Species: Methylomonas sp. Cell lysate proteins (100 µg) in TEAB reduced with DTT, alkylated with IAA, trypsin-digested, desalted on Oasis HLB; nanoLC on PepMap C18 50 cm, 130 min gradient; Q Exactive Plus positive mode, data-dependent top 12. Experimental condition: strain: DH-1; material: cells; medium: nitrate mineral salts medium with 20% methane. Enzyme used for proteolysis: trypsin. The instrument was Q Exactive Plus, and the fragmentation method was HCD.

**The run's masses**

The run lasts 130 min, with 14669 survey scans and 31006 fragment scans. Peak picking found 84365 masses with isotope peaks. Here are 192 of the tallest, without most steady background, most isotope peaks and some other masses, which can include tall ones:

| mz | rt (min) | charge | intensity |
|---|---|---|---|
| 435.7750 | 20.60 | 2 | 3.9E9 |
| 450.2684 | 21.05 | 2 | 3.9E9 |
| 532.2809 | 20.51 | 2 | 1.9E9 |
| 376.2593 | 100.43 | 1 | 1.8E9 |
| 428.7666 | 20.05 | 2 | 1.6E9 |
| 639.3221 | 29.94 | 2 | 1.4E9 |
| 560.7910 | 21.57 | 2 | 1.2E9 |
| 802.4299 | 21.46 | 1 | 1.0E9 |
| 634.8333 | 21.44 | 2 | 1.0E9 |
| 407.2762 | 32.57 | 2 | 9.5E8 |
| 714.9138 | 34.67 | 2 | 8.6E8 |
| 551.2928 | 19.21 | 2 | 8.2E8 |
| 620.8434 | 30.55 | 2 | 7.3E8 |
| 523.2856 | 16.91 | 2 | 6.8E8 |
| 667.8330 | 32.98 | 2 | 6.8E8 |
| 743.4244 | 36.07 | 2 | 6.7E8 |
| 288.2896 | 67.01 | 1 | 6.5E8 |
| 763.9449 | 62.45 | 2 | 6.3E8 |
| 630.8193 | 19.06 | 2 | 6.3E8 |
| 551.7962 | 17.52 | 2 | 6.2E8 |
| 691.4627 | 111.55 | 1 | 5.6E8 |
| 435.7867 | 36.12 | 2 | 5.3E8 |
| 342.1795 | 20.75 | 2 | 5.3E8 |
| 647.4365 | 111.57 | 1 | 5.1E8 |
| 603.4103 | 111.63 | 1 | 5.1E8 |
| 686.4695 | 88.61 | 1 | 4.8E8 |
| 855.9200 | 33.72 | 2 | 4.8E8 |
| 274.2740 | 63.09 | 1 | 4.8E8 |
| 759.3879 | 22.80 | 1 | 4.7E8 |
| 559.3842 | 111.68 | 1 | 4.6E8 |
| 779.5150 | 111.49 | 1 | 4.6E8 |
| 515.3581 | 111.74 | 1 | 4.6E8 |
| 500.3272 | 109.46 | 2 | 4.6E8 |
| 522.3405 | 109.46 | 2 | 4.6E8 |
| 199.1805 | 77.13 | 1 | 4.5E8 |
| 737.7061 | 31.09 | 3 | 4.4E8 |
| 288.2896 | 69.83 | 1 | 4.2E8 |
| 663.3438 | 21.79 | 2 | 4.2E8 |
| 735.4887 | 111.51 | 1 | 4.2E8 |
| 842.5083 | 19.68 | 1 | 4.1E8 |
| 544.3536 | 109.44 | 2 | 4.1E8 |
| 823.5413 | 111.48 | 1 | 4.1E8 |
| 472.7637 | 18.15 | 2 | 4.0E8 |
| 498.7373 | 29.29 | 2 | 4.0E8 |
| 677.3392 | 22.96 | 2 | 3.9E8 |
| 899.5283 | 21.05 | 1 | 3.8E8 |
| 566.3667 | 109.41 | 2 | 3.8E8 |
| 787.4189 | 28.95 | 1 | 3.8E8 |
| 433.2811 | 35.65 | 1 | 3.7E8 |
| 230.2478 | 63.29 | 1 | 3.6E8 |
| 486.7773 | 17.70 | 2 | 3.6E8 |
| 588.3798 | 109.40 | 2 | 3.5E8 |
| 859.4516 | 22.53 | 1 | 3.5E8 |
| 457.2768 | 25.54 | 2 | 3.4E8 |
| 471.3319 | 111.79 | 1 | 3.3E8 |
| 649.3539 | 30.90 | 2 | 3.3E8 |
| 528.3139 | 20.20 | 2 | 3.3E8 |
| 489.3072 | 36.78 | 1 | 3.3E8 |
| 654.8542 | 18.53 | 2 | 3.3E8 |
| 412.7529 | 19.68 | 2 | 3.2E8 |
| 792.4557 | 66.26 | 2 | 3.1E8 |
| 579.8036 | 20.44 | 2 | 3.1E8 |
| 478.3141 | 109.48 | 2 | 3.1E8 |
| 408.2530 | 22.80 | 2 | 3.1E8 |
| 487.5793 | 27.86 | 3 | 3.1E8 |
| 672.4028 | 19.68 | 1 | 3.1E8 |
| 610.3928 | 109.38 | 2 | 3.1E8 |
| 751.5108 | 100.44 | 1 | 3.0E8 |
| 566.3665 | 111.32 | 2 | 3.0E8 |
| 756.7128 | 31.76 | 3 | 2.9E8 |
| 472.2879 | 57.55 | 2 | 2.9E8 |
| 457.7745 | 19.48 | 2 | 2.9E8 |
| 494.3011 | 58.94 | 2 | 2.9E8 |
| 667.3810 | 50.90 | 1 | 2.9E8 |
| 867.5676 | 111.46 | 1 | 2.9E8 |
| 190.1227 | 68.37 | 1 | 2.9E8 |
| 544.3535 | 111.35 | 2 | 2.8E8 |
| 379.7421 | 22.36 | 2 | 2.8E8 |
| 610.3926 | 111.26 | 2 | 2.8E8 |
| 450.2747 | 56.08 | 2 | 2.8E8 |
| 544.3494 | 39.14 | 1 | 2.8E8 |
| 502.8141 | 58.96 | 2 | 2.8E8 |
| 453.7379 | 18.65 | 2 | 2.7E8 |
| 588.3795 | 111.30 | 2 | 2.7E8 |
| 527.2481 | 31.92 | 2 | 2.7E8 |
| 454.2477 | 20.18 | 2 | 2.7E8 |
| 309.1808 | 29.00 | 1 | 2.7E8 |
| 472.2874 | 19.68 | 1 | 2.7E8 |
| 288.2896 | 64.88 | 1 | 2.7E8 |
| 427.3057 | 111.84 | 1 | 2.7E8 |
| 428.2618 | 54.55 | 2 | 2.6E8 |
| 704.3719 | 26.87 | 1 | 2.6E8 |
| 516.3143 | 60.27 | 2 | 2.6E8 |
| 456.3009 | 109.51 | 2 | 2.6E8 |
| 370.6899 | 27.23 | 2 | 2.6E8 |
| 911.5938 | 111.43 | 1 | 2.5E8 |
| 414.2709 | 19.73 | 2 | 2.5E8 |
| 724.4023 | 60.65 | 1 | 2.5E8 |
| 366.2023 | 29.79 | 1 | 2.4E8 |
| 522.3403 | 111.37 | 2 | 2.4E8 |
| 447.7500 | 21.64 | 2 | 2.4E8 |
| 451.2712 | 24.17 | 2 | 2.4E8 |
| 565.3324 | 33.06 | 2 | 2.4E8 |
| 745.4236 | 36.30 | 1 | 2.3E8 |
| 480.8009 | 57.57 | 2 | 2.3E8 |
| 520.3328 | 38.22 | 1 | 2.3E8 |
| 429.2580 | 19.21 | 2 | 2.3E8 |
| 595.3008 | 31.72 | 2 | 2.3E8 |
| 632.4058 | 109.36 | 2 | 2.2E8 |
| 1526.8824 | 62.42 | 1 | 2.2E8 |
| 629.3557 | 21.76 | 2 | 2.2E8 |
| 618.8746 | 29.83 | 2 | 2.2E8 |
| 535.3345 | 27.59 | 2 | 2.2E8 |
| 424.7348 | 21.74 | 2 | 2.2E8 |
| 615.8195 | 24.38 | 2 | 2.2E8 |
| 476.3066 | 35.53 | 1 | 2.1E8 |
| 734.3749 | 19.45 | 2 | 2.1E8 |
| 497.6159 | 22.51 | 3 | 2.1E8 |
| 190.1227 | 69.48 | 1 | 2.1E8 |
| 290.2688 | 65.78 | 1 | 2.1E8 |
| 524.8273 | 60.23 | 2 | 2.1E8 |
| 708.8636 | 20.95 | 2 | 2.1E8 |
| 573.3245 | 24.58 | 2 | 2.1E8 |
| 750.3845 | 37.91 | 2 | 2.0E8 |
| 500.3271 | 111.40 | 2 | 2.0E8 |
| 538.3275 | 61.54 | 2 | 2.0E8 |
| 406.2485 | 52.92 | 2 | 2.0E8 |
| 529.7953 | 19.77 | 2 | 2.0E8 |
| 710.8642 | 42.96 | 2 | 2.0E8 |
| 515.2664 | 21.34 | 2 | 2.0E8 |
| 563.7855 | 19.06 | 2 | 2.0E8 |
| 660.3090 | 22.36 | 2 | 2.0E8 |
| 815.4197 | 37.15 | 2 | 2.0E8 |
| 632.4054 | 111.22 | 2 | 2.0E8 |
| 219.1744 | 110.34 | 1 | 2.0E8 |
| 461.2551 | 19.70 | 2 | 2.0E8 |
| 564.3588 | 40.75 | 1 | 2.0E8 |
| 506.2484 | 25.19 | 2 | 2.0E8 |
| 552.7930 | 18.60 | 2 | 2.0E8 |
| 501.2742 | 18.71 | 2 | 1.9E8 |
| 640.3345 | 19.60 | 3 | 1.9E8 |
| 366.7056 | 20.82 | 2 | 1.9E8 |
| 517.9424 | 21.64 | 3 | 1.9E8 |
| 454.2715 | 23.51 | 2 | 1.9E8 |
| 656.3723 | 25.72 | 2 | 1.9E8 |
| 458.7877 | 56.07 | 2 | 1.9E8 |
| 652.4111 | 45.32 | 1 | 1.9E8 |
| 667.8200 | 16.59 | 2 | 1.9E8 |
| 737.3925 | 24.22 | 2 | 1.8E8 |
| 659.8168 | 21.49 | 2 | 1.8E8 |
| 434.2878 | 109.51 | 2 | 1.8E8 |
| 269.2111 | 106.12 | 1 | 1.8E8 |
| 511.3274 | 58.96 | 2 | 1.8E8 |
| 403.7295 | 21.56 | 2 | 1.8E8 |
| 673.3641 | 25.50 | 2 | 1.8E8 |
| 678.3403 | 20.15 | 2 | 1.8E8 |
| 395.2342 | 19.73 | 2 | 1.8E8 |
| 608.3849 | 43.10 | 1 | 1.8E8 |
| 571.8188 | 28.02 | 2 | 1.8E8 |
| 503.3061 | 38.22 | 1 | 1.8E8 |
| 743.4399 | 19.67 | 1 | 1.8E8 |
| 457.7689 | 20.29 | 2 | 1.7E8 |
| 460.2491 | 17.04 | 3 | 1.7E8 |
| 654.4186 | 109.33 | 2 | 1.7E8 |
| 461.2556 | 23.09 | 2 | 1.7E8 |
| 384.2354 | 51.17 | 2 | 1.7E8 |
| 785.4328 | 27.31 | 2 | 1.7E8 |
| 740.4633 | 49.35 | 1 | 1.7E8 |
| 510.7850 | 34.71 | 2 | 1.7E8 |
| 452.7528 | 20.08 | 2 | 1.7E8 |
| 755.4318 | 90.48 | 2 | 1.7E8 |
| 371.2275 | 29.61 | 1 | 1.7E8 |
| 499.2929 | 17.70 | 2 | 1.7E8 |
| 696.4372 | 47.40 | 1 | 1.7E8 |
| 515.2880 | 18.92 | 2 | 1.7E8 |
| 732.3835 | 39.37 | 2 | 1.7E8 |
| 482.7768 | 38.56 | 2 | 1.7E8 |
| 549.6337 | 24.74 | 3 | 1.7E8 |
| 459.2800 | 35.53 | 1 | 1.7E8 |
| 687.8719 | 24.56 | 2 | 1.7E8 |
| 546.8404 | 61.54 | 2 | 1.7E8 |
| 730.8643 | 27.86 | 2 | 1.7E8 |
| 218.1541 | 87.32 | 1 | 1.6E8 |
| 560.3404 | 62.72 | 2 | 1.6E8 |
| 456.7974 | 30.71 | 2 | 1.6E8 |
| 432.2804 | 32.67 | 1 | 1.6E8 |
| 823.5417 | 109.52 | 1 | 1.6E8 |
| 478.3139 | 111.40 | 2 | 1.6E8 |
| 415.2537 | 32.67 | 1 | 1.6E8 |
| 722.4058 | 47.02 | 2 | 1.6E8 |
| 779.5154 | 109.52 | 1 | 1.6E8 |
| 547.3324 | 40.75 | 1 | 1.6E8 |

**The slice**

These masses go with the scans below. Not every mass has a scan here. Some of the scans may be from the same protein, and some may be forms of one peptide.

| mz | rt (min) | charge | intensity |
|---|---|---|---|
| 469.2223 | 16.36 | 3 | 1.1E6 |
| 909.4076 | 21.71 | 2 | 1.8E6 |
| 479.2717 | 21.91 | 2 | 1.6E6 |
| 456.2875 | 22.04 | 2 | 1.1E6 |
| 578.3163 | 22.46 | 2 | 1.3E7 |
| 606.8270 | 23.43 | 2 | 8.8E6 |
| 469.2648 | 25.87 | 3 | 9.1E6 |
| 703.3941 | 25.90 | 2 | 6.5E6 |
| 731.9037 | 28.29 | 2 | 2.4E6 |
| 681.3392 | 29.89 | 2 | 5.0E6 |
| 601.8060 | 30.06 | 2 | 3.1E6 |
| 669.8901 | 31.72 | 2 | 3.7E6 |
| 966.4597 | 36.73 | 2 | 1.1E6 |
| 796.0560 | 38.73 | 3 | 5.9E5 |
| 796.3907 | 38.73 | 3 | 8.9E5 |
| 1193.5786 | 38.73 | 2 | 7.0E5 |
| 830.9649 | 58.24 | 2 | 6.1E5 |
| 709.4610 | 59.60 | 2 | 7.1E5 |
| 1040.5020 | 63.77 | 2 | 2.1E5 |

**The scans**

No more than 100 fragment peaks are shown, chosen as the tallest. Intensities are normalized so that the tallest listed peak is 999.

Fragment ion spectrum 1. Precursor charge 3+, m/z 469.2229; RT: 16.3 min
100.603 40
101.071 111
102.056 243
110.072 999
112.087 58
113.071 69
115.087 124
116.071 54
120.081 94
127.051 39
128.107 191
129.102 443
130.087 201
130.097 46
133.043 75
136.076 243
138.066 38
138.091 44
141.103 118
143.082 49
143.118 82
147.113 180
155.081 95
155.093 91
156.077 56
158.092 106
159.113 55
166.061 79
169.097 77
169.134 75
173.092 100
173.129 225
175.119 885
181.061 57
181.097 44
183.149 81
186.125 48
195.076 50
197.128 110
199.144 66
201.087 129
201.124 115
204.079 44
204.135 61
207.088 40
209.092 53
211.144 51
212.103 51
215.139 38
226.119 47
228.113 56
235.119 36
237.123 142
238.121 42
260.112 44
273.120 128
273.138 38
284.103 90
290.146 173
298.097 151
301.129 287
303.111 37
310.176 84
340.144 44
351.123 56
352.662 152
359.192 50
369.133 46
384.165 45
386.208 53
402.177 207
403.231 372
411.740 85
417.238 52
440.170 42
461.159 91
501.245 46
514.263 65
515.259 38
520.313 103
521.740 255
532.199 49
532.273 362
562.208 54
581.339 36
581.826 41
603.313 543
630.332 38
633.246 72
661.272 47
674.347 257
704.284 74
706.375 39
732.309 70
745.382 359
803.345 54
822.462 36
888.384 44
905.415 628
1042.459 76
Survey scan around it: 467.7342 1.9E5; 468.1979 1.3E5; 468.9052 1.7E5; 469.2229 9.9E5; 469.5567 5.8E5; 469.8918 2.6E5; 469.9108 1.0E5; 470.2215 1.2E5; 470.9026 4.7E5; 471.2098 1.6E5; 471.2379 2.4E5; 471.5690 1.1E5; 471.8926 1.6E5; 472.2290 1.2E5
Marked peaks:
- 175.119: y1 +R
- 290.146: y2 +D
- 403.231: y3 +I
- 532.273: y4 +E
- 603.313: y5 +A
- 674.347: y6 +A
- 745.382: y7 +A
- 905.415: y8 +C[+57.0215]
- 1042.459: y9 +H
- 521.740: y9^2+
- 201.124: b2 +VT
- 501.245: b4 +YH
- 661.272: b5 +C[+57.0215]
- 732.309: b6 +A
- 803.345: b7 +A
- 402.177: b7^2+
- 158.092: y1-NH3
- 273.120: y2-NH3
- 386.208: y3-NH3
- 514.263: y4-H2O
- 888.384: y8-NH3
- 173.129: a2
- 115.087: int(AA-CO)
- 143.082: int(AA)
- 173.092: int(AE-CO)
- 201.087: int(AE)
- 298.097: int(HC[+57.0215])
- 301.129: int(YH)
- 303.111: int(C[+57.0215]AA)
- 369.133: int(HC[+57.0215]A)
- 440.170: int(HC[+57.0215]AA)
- 461.159: int(YHC[+57.0215])
- 532.199: int(YHC[+57.0215]A)
- 562.208: int(TYHC[+57.0215])
- 102.056: imm E
- 110.072: imm H
- 112.087: imm R-NH3
- 133.043: imm C(cam)
- 136.076: imm Y
Proposed peptide: VTYHC[+57.0215]AAAEIDR 99%
From: Pyridoxamine 5'-phosphate oxidase (A1355_09230, A0A177NFY5, Methylomonas koyamae)

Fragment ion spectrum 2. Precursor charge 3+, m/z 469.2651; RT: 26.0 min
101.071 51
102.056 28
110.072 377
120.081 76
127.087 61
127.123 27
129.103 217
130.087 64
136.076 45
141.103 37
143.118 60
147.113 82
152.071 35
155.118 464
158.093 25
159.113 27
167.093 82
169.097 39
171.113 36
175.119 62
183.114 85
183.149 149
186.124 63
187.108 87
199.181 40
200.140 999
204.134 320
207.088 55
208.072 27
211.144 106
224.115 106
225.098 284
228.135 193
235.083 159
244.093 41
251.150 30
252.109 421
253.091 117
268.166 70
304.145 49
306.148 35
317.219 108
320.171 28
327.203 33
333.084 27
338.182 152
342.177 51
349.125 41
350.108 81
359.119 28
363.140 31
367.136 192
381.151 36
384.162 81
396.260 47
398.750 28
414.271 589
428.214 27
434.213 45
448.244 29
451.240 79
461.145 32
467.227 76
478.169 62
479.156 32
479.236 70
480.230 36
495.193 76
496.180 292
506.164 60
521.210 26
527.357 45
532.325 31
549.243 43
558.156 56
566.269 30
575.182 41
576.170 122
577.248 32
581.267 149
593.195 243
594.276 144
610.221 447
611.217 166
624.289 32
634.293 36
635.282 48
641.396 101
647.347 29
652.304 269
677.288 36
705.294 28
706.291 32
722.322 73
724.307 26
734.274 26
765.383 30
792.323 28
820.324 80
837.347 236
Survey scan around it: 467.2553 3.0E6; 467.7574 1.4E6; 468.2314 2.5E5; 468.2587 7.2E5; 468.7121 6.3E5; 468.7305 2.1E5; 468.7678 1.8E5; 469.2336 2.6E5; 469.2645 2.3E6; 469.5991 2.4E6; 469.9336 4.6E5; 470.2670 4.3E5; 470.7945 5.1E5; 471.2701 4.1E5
Marked peaks:
- 147.113: y1 +K
- 204.134: y2 +G
- 317.219: y3 +L
- 159.113: y3^2+
- 414.271: y4 +P
- 527.357: y5 +I
- 641.396: y6 +N
- 225.098: b2 +SH
- 338.182: b3 +I
- 467.227: b4 +E
- 581.267: b5 +N
- 652.304: b6 +A
- 765.383: b7 +L
- 129.103: y1-H2O
- 130.087: y1-NH3
- 186.124: y2-H2O
- 187.108: y2-NH3
- 396.260: y4-H2O
- 207.088: b2-H2O
- 320.171: b3-H2O
- 634.293: b6-H2O
- 635.282: b6-NH3
- 268.166: int(PLG)
- 428.214: int(IENA)
- 102.056: imm E
- 110.072: imm H
Proposed peptide: SHIENALNIPLGK 95%
From: Sulfurtransferase (A1356_13085, A0AA91DC54, Methylomonas koyamae)

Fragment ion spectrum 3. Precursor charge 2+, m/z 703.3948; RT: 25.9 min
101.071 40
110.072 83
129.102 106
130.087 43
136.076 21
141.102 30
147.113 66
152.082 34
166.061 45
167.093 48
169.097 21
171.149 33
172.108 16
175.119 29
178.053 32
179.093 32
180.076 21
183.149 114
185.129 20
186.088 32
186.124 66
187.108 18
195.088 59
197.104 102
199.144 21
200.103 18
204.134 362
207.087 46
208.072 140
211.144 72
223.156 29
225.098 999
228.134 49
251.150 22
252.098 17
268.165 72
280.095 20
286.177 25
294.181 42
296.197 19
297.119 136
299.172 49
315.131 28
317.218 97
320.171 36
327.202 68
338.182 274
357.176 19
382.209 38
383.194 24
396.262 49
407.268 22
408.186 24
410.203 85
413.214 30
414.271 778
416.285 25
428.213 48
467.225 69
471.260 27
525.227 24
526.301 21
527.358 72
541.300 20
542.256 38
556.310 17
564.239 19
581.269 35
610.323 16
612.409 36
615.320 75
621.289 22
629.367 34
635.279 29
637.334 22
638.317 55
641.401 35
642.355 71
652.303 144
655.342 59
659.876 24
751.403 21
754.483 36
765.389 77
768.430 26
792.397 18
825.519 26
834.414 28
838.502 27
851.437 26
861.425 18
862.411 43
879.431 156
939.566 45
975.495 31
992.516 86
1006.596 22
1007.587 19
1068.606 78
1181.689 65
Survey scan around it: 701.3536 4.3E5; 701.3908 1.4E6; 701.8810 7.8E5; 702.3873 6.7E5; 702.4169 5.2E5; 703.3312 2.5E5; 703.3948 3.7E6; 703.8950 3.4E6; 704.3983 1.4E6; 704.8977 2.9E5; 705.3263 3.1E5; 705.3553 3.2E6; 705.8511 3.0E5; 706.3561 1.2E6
The same neutral mass as scan 2, at another charge and at about the same time. Recurring here: that scan's b6, b7, y1, y2, y3, y4, y5 and y6.
Marked peaks:
- 147.113: y1 +K
- 204.134: y2 +G
- 317.218: y3 +L
- 414.271: y4 +P
- 527.358: y5 +I
- 641.401: y6 +N
- 754.483: y7 +L
- 825.519: y8 +A
- 939.566: y9 +N
- 1068.606: y10 +E
- 1181.689: y11 +I
- 659.876: y12^2+ +H
- 225.098: b2 +SH
- 338.182: b3 +I
- 467.225: b4 +E
- 581.269: b5 +N
- 652.303: b6 +A
- 765.389: b7 +L
- 383.194: b7^2+
- 879.431: b8 +N
- 992.516: b9 +I
- 129.102: y1-H2O
- 130.087: y1-NH3
- 186.124: y2-H2O
- 187.108: y2-NH3
- 396.262: y4-H2O
- 207.087: b2-H2O
- 320.171: b3-H2O
- 564.239: b5-NH3
- 635.279: b6-NH3
- 861.425: b8-H2O
- 862.411: b8-NH3
- 975.495: b9-NH3
- 197.104: a2
- 851.437: a8
- 183.149: int(IP-CO)
- 185.129: int(AL)
- 186.088: int(NA)
- 211.144: int(IP)
- 223.156: int(HI-CO)
- 228.134: int(LN)
- 251.150: int(HI)
- 268.165: int(PLG)
- 297.119: int(ENA-H2O)
- 299.172: int(NAL)
- 315.131: int(ENA)
- 357.176: int(IEN)
- 413.214: int(NALN)
- 428.213: int(IENA)
- 110.072: imm H
Proposed peptide: SHIENALNIPLGK 95%
From: Sulfurtransferase (A1356_13085, A0AA91DC54, Methylomonas koyamae)

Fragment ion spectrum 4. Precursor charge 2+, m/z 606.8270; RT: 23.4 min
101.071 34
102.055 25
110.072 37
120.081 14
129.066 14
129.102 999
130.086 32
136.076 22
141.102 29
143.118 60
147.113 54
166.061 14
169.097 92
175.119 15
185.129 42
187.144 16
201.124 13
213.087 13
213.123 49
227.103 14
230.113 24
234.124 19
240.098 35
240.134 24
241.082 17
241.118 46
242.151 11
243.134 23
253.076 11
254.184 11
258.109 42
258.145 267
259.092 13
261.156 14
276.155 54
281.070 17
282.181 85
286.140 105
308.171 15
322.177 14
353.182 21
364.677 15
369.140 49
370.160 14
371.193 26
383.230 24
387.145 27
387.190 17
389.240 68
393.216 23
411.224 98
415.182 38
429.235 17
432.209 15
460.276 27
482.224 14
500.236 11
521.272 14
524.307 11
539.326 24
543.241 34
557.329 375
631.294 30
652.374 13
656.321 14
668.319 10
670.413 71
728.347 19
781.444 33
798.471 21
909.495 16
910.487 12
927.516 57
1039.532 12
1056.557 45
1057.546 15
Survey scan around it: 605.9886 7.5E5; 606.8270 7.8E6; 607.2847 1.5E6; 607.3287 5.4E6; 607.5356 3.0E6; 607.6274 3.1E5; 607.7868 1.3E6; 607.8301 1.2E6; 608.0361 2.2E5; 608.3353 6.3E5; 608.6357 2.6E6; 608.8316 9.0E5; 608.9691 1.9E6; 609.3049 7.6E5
Marked peaks:
- 147.113: y1 +K
- 276.155: y2 +E
- 389.240: y3 +L
- 460.276: y4 +A
- 557.329: y5 +P
- 670.413: y6 +L
- 798.471: y7 +Q
- 927.516: y8 +E
- 1056.557: y9 +E
- 286.140: b2 +[+57.0215]-VE
- 415.182: b3 +E
- 543.241: b4 +Q
- 656.321: b5 +L
- 130.086: y1-NH3
- 781.444: y7-NH3
- 909.495: y8-H2O
- 910.487: y8-NH3
- 1039.532: y9-NH3
- 129.102: a1
- 258.145: a2
- 387.190: a3
- 141.102: int(PA-CO)
- 169.097: int(PA)
- 185.129: int(AL)
- 230.113: int(EQ-CO)
- 240.098: int(EQ-H2O)
- 241.082: int(EE-H2O)
- 242.151: int(QL)
- 243.134: int(LE)
- 258.109: int(EQ)
- 259.092: int(EE)
- 282.181: int(LPA)
- 353.182: int(EQL-H2O)
- 371.193: int(EQL)
- 411.224: int(PALE)
- 500.236: int(EEQL)
- 101.071: imm Q
- 102.055: imm E
Proposed peptide: [+57.0215]-VEEQLPALEK 90%
From: Sulfurtransferase (A1356_13085, A0AA91DC54, Methylomonas koyamae)

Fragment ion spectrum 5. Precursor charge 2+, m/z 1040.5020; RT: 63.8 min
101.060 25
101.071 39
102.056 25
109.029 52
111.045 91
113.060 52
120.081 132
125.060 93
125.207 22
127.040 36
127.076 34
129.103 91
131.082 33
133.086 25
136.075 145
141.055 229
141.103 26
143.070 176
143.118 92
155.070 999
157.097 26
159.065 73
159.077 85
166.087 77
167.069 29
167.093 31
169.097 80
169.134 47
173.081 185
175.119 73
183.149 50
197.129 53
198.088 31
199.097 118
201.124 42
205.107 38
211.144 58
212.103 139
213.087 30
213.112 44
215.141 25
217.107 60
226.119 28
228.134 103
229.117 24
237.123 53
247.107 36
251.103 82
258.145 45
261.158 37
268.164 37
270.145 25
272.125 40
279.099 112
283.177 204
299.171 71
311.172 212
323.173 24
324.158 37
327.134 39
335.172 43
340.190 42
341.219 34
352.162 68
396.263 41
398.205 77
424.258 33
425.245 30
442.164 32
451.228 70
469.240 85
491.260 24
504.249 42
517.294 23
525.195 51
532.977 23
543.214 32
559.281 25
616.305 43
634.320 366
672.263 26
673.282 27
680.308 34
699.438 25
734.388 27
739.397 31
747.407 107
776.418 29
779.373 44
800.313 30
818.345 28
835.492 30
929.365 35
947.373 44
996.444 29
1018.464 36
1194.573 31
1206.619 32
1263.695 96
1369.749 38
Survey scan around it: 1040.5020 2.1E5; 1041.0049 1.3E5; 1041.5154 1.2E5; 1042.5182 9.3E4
Marked peaks:
- 166.087: y1 +F
- 237.123: y2 +A
- 324.158: y3 +S
- 634.320: y7
- 747.407: y8 +L
- 279.099: b2 +DY
- 442.164: b3 +Y
- 543.214: b4 +T
- 818.345: b7 +FGA
- 947.373: b8 +E
- 616.305: y7-H2O
- 525.195: b4-H2O
- 672.263: b5-H2O
- 800.313: b7-H2O
- 929.365: b8-H2O
- 251.103: a2
- 212.103: int(PGG)
- 258.145: int(VSA)
- 311.172: int(PGGV)
- 398.205: int(PGGVS)
- 469.240: int(PGGVSA)
- 102.056: imm E
- 120.081: imm F
- 136.075: imm Y
Proposed peptide: DYYTFGAEVSTVLPGGVSAF 99%
From: a variant or close relative of Autotransporter domain-containing protein (A1356_18715, A0AA91DA00, Methylomonas koyamae)

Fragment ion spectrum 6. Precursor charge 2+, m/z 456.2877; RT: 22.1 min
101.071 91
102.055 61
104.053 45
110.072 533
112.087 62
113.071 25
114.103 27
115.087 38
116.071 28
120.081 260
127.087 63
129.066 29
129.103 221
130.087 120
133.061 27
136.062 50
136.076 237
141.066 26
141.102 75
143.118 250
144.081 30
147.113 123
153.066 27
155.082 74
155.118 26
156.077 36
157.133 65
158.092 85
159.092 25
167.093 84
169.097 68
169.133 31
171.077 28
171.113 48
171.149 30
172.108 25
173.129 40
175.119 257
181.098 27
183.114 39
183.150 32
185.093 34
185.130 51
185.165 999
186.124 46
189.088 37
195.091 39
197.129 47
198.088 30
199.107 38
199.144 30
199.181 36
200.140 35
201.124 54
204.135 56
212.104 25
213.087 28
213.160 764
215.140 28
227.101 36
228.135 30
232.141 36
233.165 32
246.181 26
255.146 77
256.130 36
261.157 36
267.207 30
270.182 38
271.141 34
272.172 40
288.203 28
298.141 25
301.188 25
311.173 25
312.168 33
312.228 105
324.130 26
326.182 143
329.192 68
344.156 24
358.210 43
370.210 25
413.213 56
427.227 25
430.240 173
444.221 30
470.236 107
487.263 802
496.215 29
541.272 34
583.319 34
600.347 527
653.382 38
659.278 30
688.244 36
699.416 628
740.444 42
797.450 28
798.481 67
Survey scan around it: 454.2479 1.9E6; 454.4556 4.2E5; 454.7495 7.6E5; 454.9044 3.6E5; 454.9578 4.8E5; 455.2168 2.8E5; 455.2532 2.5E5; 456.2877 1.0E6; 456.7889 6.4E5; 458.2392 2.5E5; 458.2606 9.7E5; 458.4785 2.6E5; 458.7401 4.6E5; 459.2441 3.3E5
Marked peaks:
- 175.119: y1 +R
- 232.141: y2 +G
- 430.240: y4 +PT
- 487.263: y5 +G
- 600.347: y6 +I
- 699.416: y7 +V
- 798.481: y8 +V
- 213.160: b2 +LV
- 312.228: b3 +V
- 158.092: y1-NH3
- 413.213: y4-NH3
- 470.236: y5-NH3
- 583.319: y6-NH3
- 185.165: a2
- 127.087: int(GP-CO)
- 143.118: int(IG-CO)
- 155.082: int(GP)
- 171.113: int(IG)
- 171.149: int(VV-CO)
- 181.098: int(PT-H2O)
- 199.107: int(PT)
- 199.144: int(VV)
- 256.130: int(GPT)
- 270.182: int(VIG)
- 112.087: imm R-NH3
Proposed peptide: LVVIGPTGR 99%
From: Type II secretion system protein H (A1507_10240, A0A177NM53, Methylomonas koyamae)

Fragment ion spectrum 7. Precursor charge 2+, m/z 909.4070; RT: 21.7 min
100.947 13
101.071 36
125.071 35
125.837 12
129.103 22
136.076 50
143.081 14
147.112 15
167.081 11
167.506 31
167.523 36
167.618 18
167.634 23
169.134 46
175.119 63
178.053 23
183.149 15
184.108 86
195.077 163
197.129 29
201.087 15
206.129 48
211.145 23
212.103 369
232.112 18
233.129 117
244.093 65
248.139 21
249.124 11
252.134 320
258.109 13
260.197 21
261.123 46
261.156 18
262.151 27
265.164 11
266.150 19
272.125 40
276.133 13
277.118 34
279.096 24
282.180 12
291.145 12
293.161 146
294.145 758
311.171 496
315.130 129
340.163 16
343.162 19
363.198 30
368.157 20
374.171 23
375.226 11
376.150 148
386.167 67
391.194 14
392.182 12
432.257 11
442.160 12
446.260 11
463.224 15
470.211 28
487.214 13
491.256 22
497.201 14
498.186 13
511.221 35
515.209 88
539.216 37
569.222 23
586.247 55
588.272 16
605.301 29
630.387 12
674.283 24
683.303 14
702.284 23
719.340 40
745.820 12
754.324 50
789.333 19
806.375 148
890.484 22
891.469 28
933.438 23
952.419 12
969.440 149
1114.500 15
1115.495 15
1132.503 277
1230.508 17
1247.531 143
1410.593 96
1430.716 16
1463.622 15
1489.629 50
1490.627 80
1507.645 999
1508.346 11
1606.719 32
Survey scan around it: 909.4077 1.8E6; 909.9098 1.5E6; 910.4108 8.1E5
Marked peaks:
- 175.119: y1 +R
- 262.151: y2 +S
- 363.198: y3 +T
- 491.256: y4 +Q
- 605.301: y5 +N
- 719.340: y6 +N
- 806.375: y7 +S
- 969.440: y8 +Y
- 1132.503: y9 +Y
- 1247.531: y10 +D
- 1410.593: y11 +Y
- 1507.645: y12 +P
- 754.324: y12^2+
- 1606.719: y13 +V
- 212.103: b2 +NP
- 311.171: b3 +V
- 588.272: y5-NH3
- 952.419: y8-NH3
- 1114.500: y9-H2O
- 1230.508: y10-NH3
- 1489.629: y12-H2O
- 1490.627: y12-NH3
- 745.820: y12-NH3^2+
- 195.077: b2-NH3
- 293.161: b3-H2O
- 294.145: b3-NH3
- 391.194: b4-NH3
- 184.108: a2
- 169.134: int(PV-CO)
- 197.129: int(PV)
- 233.129: int(PY-CO)
- 261.123: int(PY)
- 279.096: int(YD)
- 376.150: int(PYD)
- 442.160: int(YDY)
- 539.216: int(PYDY)
- 101.071: imm Q
- 136.076: imm Y
- 1115.495: y9-H2O isotope
Proposed peptide: NPVPYDYYSNNQTSR 99%
From: Autotransporter domain-containing protein (A1356_18715, A0AA91DA00, Methylomonas koyamae)

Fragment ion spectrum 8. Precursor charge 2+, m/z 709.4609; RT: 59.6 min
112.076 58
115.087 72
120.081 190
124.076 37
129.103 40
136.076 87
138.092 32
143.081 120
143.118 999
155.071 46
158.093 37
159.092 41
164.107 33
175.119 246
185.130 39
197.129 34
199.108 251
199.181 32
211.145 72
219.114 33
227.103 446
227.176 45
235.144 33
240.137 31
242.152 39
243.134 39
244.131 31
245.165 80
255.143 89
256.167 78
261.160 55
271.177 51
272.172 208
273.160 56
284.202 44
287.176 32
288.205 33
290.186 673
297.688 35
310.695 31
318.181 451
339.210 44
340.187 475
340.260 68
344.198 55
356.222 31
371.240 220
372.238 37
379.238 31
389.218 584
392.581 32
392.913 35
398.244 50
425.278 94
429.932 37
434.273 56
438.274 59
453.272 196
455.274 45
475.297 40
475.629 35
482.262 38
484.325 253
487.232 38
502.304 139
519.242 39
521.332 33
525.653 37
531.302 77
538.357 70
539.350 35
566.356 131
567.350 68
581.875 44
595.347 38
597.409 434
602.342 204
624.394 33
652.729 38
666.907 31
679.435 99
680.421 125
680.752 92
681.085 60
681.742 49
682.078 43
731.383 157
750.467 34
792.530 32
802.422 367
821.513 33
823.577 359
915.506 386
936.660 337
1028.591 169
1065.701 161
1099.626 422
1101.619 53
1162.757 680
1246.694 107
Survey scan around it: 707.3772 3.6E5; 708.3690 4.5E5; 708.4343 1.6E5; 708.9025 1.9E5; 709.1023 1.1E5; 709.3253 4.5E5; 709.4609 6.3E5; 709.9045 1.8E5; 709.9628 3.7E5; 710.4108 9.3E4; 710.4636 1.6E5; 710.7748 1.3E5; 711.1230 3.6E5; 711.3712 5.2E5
Marked peaks:
- 175.119: y1 +R
- 272.172: y2 +P
- 371.240: y3 +V
- 484.325: y4 +I
- 597.409: y5 +L
- 823.577: y7 +LL
- 936.660: y8 +L
- 1065.701: y9 +E
- 1162.757: y10 +P
- 143.081: b2 +AA
- 256.167: b3 +L
- 482.262: b5 +PE
- 595.347: b6 +L
- 821.513: b8 +LL
- 158.093: y1-NH3
- 255.143: y2-NH3
- 115.087: a2
- 567.350: a6
- 340.187: int(LPE)
- 340.260: int(LLL)
- 453.272: int(LPEL)
- 566.356: int(PELLL)
- 679.435: int(PELLLL)
Proposed peptide: AALPELLLLIVPR 99%
From: 3-deoxy-D-manno-octulosonic acid transferase (A1356_05480, A0AA91DFQ5, Methylomonas koyamae)

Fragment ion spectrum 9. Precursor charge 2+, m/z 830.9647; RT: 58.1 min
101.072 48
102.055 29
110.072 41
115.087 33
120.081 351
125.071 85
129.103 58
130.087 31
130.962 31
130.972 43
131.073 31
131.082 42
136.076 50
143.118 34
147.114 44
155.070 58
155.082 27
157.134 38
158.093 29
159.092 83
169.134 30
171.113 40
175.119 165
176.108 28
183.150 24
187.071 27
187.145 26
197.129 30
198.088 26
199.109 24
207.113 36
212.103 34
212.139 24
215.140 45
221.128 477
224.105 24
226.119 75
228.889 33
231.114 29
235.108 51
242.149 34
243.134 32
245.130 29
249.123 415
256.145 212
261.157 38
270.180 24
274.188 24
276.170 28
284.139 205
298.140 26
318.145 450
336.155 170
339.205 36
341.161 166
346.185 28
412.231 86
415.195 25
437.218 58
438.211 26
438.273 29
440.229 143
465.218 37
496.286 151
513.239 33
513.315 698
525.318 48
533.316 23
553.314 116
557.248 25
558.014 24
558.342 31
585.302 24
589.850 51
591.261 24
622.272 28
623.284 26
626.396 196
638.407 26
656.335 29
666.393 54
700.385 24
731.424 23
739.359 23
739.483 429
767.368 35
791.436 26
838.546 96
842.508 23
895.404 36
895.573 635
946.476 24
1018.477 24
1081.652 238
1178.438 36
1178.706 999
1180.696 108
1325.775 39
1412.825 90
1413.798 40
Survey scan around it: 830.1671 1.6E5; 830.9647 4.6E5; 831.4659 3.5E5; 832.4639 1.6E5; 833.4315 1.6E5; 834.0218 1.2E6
Marked peaks:
- 175.119: y1 +R
- 513.315: y4 +PQL
- 626.396: y5 +I
- 739.483: y6 +L
- 838.546: y7 +V
- 895.573: y8 +G
- 1081.652: y9 +W
- 1178.706: y10 +P
- 589.850: y10^2+
- 1325.775: y11 +F
- 249.123: b2 +TF
- 336.155: b3 +S
- 158.093: y1-NH3
- 496.286: y4-NH3
- 231.114: b2-H2O
- 318.145: b3-H2O
- 465.218: b4-H2O
- 221.128: a2
- 207.113: int(FS-CO)
- 226.119: int(PQ)
- 235.108: int(FS)
- 242.149: int(QL)
- 245.130: int(FP)
- 256.145: int(PW-CO)
- 270.180: int(GVL)
- 284.139: int(PW)
- 339.205: int(IPQ)
- 341.161: int(PWG)
- 440.229: int(PWGV)
- 553.314: int(PWGVL)
- 666.393: int(PWGVLI)
- 101.072: imm Q
- 120.081: imm F
- 159.092: imm W
Proposed peptide: TFSFPWGVLIPQLR 99%
From: Autotransporter domain-containing protein (A1356_18715, A0AA91DA00, Methylomonas koyamae)

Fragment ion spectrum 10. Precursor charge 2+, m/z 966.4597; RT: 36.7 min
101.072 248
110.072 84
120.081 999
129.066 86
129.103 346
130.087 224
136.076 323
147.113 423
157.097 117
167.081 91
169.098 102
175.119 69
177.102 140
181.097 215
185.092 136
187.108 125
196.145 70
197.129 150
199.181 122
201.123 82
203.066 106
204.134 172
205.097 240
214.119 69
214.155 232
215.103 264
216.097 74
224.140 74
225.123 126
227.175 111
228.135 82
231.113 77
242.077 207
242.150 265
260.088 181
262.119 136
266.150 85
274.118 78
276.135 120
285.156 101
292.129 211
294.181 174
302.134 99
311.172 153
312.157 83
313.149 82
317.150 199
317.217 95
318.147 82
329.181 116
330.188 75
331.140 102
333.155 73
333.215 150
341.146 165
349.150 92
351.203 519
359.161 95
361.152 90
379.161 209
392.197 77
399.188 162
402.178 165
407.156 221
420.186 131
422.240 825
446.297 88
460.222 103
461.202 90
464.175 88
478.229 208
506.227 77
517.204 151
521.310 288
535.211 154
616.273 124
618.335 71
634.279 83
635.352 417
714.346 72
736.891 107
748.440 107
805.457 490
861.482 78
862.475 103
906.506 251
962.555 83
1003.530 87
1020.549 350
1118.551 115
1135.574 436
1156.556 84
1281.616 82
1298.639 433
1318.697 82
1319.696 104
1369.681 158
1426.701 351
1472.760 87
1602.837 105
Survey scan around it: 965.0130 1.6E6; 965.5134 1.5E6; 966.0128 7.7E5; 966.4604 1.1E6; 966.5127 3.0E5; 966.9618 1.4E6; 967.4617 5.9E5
Marked peaks:
- 147.113: y1 +K
- 294.181: y2 +F
- 351.203: y3 +G
- 422.240: y4 +A
- 521.310: y5 +V
- 635.352: y6 +N
- 748.440: y7 +L
- 805.457: y8 +G
- 906.506: y9 +T
- 1020.549: y10 +N
- 1135.574: y11 +D
- 1298.639: y12 +Y
- 1369.681: y13 +A
- 1426.701: y14 +G
- 215.103: b2 +VD
- 302.134: b3 +S
- 359.161: b4 +G
- 506.227: b5 +F
- 634.279: b7 +GA
- 129.103: y1-H2O
- 130.087: y1-NH3
- 1003.530: y10-NH3
- 1118.551: y11-NH3
- 1281.616: y12-NH3
- 341.146: b4-H2O
- 616.273: b7-H2O
- 187.108: a2
- 478.229: a5
- 101.072: int(GA-CO)
- 129.066: int(GA)
- 177.102: int(GF-CO)
- 203.066: int(DS)
- 205.097: int(GF)
- 214.119: int(NV)
- 216.097: int(NT)
- 228.135: int(LN)
- 242.077: int(DSG-H2O)
- 260.088: int(DSG)
- 262.119: int(GFG)
- 274.118: int(SGF-H2O)
- 276.135: int(FGA)
- 285.156: int(GLN)
- 292.129: int(SGF)
- 333.155: int(GFGA)
- 349.150: int(SGFG)
- 407.156: int(DSGF)
- 464.175: int(AYDN)
- 120.081: imm F
- 136.076: imm Y
Proposed peptide: VDSGFGAYDNTGLNVAGFK 99%
From: Autotransporter domain-containing protein (A1356_18715, A0AA91DA00, Methylomonas koyamae)

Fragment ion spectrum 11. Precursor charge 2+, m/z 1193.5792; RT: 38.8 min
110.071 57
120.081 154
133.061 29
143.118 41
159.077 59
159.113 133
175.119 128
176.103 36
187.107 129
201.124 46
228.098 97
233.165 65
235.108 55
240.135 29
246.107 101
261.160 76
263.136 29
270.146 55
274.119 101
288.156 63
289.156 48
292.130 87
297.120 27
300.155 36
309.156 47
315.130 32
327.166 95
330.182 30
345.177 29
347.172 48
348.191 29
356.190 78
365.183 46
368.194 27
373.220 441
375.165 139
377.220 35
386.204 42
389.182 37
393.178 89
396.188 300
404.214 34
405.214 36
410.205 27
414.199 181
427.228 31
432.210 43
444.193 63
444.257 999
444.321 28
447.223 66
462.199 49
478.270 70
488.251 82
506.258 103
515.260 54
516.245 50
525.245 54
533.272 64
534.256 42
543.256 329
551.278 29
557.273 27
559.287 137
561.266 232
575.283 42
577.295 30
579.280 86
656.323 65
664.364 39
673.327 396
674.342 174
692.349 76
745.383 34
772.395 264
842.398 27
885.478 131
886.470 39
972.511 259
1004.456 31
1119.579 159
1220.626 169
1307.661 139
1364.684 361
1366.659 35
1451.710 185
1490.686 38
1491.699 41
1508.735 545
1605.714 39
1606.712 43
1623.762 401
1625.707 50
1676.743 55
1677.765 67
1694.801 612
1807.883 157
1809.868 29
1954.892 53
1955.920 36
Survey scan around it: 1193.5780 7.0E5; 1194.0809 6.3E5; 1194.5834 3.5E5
Marked peaks:
- 175.119: y1 +R
- 373.220: y3 +PT
- 444.257: y4 +A
- 559.287: y5 +D
- 673.327: y6 +N
- 772.395: y7 +V
- 885.478: y8 +L
- 972.511: y9 +S
- 1119.579: y10 +F
- 1220.626: y11 +T
- 1307.661: y12 +S
- 1364.684: y13 +G
- 1451.710: y14 +S
- 1508.735: y15 +G
- 1623.762: y16 +D
- 1694.801: y17 +A
- 1807.883: y18 +I
- 187.107: b2 +SV
- 288.156: b3 +T
- 345.177: b4 +G
- 432.210: b5 +S
- 579.280: b6 +F
- 356.190: y3-NH3
- 427.228: y4-NH3
- 1491.699: y15-NH3
- 1677.765: y17-NH3
- 270.146: b3-H2O
- 327.166: b4-H2O
- 414.199: b5-H2O
- 561.266: b6-H2O
- 745.383: b8-H2O
- 1809.868: b19-H2O
- 159.113: a2
- 404.214: a5
- 159.077: int(TG)
- 201.124: int(VT)
- 228.098: int(TGS-H2O)
- 233.165: int(FI-CO)
- 235.108: int(SF)
- 246.107: int(TGS)
- 261.160: int(FI)
- 274.119: int(GSF-H2O)
- 292.130: int(GSF)
- 300.155: int(IAD)
- 330.182: int(SFI-H2O)
- 348.191: int(SFI)
- 393.178: int(TGSF)
- 405.214: int(GSFI)
- 447.223: int(FIAD)
- 120.081: imm F
Proposed peptide: SVTGSFIADGSGSTFSLVNDAPTR 99%
From: Autotransporter domain-containing protein (A1356_18715, A0AA91DA00, Methylomonas koyamae)

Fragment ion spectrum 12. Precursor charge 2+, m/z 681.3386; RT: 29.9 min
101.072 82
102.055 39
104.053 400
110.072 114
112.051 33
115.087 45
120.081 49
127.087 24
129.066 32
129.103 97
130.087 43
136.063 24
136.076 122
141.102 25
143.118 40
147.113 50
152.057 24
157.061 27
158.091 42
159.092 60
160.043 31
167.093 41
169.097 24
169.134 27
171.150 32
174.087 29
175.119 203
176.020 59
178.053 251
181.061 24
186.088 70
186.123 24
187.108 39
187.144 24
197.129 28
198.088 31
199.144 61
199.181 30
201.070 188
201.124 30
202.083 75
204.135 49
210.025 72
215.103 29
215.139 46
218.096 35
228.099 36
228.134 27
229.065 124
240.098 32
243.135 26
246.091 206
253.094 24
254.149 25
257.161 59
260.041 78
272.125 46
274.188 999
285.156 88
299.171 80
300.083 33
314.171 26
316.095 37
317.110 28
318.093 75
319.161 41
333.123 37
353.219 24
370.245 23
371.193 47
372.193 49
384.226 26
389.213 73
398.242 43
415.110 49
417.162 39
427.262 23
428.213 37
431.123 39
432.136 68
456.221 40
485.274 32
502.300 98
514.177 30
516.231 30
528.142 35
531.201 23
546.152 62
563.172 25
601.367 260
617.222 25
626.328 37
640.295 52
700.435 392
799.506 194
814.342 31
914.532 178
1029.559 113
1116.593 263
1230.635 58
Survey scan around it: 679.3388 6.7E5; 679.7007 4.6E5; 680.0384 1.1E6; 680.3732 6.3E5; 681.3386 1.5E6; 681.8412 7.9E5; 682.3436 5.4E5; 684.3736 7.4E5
Marked peaks:
- 175.119: y1 +R
- 274.188: y2 +V
- 389.213: y3 +D
- 502.300: y4 +L
- 601.367: y5 +V
- 700.435: y6 +V
- 799.506: y7 +V
- 914.532: y8 +D
- 1029.559: y9 +D
- 1116.593: y10 +S
- 1230.635: y11 +N
- 246.091: b2 +MN
- 333.123: b3 +S
- 563.172: b5 +DD
- 158.091: y1-NH3
- 257.161: y2-NH3
- 372.193: y3-NH3
- 485.274: y4-NH3
- 229.065: b2-NH3
- 316.095: b3-NH3
- 431.123: b4-NH3
- 546.152: b5-NH3
- 218.096: a2
- 171.150: int(VV-CO)
- 174.087: int(NS-CO)
- 187.108: int(DV-CO)
- 199.144: int(VV)
- 202.083: int(NS)
- 215.103: int(DV)
- 300.083: int(SDD-H2O)
- 314.171: int(DVV)
- 317.110: int(NSD)
- 318.093: int(SDD)
- 417.162: int(SDDV)
- 432.136: int(NSDD)
- 104.053: imm M
Proposed peptide: MNSDDVVVLDVR 95%
From: Sulfurtransferase (A1356_13085, A0AA91DC54, Methylomonas koyamae)

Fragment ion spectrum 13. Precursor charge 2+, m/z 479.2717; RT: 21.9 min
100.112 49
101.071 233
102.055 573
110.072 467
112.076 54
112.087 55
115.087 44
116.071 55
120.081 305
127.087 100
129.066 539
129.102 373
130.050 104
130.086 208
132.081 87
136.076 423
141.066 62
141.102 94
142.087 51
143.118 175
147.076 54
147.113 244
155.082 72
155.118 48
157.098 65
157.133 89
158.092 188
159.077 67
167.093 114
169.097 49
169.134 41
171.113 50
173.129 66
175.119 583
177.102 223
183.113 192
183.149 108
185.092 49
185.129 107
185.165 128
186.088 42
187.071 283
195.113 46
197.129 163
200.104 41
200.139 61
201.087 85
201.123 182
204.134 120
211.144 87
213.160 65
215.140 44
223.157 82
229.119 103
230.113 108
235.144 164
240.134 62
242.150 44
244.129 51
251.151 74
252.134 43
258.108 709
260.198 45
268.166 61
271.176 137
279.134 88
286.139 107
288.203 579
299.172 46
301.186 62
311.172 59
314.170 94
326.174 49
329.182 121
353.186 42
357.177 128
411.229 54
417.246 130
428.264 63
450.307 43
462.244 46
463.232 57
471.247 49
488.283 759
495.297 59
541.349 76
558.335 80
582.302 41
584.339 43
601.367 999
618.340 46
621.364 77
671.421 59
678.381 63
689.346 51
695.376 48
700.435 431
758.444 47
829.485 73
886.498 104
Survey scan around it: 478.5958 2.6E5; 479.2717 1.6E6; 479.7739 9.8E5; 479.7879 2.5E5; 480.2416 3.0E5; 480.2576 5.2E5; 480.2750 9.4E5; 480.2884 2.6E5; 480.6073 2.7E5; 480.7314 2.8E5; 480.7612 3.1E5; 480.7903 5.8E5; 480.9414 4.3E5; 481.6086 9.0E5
Marked peaks:
- 175.119: y1 +R
- 288.203: y2 +L
- 417.246: y3 +E
- 488.283: y4 +A
- 601.367: y5 +I
- 301.186: y5^2+
- 700.435: y6 +V
- 829.485: y7 +E
- 886.498: y8 +G
- 129.066: b2 +AG
- 258.108: b3 +E
- 357.177: b4 +V
- 158.092: y1-NH3
- 271.176: y2-NH3
- 584.339: y5-NH3
- 101.071: a2
- 230.113: a3
- 329.182: a4
- 157.133: int(IA-CO)
- 159.077: int(GE-CO)
- 185.129: int(IA)
- 185.165: int(VI-CO)
- 187.071: int(GE)
- 201.087: int(AE)
- 201.123: int(EV-CO)
- 213.160: int(VI)
- 229.119: int(EV)
- 286.139: int(GEV)
- 314.170: int(IAE)
- 102.055: imm E
- 112.087: imm R-NH3
Proposed peptide: AGEVIAELR 99%
From: Transporter (A1507_02290, A0A177N548, Methylomonas koyamae)

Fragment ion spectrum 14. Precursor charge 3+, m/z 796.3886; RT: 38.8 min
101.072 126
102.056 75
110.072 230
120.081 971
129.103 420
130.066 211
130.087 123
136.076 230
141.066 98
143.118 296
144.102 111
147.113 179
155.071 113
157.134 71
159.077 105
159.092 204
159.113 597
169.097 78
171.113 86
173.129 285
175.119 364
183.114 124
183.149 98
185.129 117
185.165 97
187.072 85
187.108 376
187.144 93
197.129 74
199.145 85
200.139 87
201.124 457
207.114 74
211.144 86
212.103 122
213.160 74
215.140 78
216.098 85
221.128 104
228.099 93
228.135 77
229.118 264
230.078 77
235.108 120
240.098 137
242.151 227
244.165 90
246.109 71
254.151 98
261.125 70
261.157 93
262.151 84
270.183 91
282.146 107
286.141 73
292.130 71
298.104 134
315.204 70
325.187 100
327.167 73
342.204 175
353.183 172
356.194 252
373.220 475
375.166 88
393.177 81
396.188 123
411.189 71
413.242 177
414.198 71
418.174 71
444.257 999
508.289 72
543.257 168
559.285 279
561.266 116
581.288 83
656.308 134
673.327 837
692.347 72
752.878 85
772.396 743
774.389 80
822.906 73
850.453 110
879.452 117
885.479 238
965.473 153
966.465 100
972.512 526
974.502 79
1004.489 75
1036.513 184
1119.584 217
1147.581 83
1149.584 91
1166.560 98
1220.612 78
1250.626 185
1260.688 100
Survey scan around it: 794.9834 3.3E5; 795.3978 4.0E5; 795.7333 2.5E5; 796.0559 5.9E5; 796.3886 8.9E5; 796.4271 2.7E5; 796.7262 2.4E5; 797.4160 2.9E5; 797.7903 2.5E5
Marked peaks:
- 175.119: y1 +R
- 373.220: y3 +PT
- 444.257: y4 +A
- 559.285: y5 +D
- 673.327: y6 +N
- 772.396: y7 +V
- 885.479: y8 +L
- 972.512: y9 +S
- 1119.584: y10 +F
- 187.108: b2 +SV
- 356.194: y3-NH3
- 169.097: b2-H2O
- 327.167: b4-H2O
- 414.198: b5-H2O
- 561.266: b6-H2O
- 159.113: a2
- 141.066: int(TG-H2O)
- 157.134: int(IA-CO)
- 159.077: int(TG)
- 173.129: int(VT-CO)
- 183.114: int(VT-H2O)
- 185.129: int(IA)
- 185.165: int(LV-CO)
- 187.072: int(AD)
- 201.124: int(VT)
- 207.114: int(SF-CO)
- 213.160: int(LV)
- 228.099: int(TGS-H2O)
- 230.078: int(ND)
- 235.108: int(SF)
- 246.109: int(TGS)
- 292.130: int(GSF)
- 393.177: int(TGSF)
- 120.081: imm F
Proposed peptide: SVTGSFIADGSGSTFSLVNDAPTR as its M+1 isotope 90%
From: Autotransporter domain-containing protein (A1356_18715, A0AA91DA00, Methylomonas koyamae)

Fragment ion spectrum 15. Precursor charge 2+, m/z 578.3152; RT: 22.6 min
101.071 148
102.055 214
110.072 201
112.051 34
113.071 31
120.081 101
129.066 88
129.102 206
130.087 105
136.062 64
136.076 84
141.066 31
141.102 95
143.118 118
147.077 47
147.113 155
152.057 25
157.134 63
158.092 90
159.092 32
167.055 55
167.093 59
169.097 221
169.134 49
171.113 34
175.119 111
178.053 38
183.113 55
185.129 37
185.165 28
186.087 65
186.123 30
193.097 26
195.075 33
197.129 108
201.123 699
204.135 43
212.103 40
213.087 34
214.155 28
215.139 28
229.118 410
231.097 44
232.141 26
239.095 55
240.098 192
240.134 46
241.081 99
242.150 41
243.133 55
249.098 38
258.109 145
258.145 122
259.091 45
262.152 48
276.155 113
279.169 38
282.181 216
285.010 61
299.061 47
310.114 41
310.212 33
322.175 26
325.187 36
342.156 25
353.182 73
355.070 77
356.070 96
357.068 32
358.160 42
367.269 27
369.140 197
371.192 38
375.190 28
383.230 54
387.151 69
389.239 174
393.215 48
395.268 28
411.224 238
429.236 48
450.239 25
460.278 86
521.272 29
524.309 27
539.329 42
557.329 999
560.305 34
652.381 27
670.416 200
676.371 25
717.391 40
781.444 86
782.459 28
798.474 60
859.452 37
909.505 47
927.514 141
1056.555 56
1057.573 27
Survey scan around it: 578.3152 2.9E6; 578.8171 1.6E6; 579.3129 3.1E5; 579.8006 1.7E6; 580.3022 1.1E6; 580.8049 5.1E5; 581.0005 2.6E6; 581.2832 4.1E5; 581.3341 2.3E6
Against scan 4, the neutral mass is about 57.02 Da lighter. Recurring here: that scan's y2, y3, y4, y5, y6, y7, y8 and y9. Moved by the same mass: scan 4's b2 to 229.118, b3 to 358.160.
Marked peaks:
- 147.113: y1 +K
- 276.155: y2 +E
- 389.239: y3 +L
- 460.278: y4 +A
- 557.329: y5 +P
- 279.169: y5^2+
- 670.416: y6 +L
- 798.474: y7 +Q
- 927.514: y8 +E
- 1056.555: y9 +E
- 229.118: b2 +VE
- 358.160: b3 +E
- 129.102: y1-H2O
- 130.087: y1-NH3
- 258.145: y2-H2O
- 781.444: y7-NH3
- 909.505: y8-H2O
- 201.123: a2
- 282.181: int(LPA)
- 353.182: int(EQL-H2O)
- 369.140: int(EEQ-H2O)
- 371.192: int(EQL)
- 387.151: int(EEQ)
- 395.268: int(LPAL)
- 411.224: int(PALE)
- 101.071: imm Q
- 102.055: imm E
Proposed peptide: VEEQLPALEK 99%
From: Sulfurtransferase (A1356_13085, A0AA91DC54, Methylomonas koyamae)

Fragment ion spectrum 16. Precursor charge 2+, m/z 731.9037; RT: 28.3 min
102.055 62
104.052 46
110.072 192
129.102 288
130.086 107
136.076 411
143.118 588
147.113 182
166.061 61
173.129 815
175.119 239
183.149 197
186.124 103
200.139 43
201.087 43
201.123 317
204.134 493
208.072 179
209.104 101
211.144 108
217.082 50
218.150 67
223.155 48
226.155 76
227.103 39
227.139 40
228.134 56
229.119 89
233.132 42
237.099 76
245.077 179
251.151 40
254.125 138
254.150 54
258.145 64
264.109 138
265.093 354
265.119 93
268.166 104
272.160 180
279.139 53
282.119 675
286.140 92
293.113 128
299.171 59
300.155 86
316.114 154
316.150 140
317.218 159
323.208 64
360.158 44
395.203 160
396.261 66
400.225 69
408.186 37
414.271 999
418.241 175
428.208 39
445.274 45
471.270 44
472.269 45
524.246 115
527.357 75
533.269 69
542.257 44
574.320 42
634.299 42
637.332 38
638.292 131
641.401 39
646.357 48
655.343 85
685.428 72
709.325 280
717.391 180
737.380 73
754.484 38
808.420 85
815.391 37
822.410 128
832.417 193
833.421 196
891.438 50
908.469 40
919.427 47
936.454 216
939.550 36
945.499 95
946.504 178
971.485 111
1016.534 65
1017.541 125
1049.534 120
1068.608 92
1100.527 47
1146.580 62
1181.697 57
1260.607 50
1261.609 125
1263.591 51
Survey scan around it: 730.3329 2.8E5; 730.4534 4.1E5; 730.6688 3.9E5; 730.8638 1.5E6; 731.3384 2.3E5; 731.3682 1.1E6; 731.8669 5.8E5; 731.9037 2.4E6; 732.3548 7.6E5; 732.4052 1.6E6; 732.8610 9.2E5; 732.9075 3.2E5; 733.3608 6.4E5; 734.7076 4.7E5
Marked peaks:
- 147.113: y1 +K
- 204.134: y2 +G
- 317.218: y3 +L
- 414.271: y4 +P
- 527.357: y5 +I
- 641.401: y6 +N
- 754.484: y7 +L
- 939.550: y9 +NA
- 1068.608: y10 +E
- 1181.697: y11 +I
- 282.119: b2 +[+57.0215]-SH
- 395.203: b3 +I
- 524.246: b4 +E
- 638.292: b5 +N
- 709.325: b6 +A
- 822.410: b7 +L
- 936.454: b8 +N
- 1049.534: b9 +I
- 1146.580: b10 +P
- 129.102: y1-H2O
- 130.086: y1-NH3
- 186.124: y2-H2O
- 396.261: y4-H2O
- 264.109: b2-H2O
- 919.427: b8-NH3
- 254.125: a2
- 268.166: int(PLG)
- 299.171: int(NAL)
- 102.055: imm E
- 110.072: imm H
Proposed peptide: [+57.0215]-SHIENALNIPLGK 40%; SH[+57.0215]IENALNIPLGK 30%
From: Sulfurtransferase (A1356_13085, A0AA91DC54, Methylomonas koyamae), if the peptide is right

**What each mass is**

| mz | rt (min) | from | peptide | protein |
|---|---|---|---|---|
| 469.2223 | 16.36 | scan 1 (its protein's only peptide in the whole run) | VTYHC[+57.0215]AAAEIDR | Pyridoxamine 5'-phosphate oxidase (A0A177NFY5) (rests on one peptide) |
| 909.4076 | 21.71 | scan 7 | NPVPYDYYSNNQTSR | Autotransporter domain-containing protein (A0AA91DA00) |
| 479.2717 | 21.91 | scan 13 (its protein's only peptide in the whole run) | AGEVIAELR | Transporter (A0A177N548) (rests on one peptide) |
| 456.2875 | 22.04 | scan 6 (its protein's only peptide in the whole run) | LVVIGPTGR | Type II secretion system protein H (A0A177NM53) (rests on one peptide) |
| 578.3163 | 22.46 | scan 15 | VEEQLPALEK | Sulfurtransferase (A0AA91DC54) |
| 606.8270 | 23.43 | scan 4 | [+57.0215]-VEEQLPALEK | Sulfurtransferase (A0AA91DC54) |
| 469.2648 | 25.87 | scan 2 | SHIENALNIPLGK | Sulfurtransferase (A0AA91DC54) |
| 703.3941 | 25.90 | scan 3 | SHIENALNIPLGK | Sulfurtransferase (A0AA91DC54) |
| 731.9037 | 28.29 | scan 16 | [+57.0215]-SHIENALNIPLGK (only a guess) | Sulfurtransferase (A0AA91DC54), if the peptide is right |
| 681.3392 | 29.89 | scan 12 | MNSDDVVVLDVR | Sulfurtransferase (A0AA91DC54) |
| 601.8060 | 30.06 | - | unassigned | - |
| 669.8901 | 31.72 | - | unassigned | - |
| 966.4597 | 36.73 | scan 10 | VDSGFGAYDNTGLNVAGFK | Autotransporter domain-containing protein (A0AA91DA00) |
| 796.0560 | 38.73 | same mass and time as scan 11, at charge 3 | SVTGSFIADGSGSTFSLVNDAPTR | Autotransporter domain-containing protein (A0AA91DA00) |
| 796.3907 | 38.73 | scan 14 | SVTGSFIADGSGSTFSLVNDAPTR as its M+1 isotope | Autotransporter domain-containing protein (A0AA91DA00) |
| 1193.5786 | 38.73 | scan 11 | SVTGSFIADGSGSTFSLVNDAPTR | Autotransporter domain-containing protein (A0AA91DA00) |
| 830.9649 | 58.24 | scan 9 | TFSFPWGVLIPQLR | Autotransporter domain-containing protein (A0AA91DA00) |
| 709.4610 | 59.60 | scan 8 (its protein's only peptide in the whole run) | AALPELLLLIVPR | 3-deoxy-D-manno-octulosonic acid transferase (A0AA91DFQ5) (rests on one peptide) |
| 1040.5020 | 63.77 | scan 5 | DYYTFGAEVSTVLPGGVSAF | a variant or close relative of Autotransporter domain-containing protein (A0AA91DA00) |

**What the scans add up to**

- Scans 2, 3, 4, 12 and 15: 3 peptides of Sulfurtransferase (A1356_13085, A0AA91DC54, Methylomonas koyamae). These scans cover residues 49-60 and 68-90 of its 145 residues. Scan 16 may belong here too.
- Scans 5, 7, 9, 10, 11 and 14: 5 peptides of Autotransporter domain-containing protein (A1356_18715, A0AA91DA00, Methylomonas koyamae) or of its close relatives.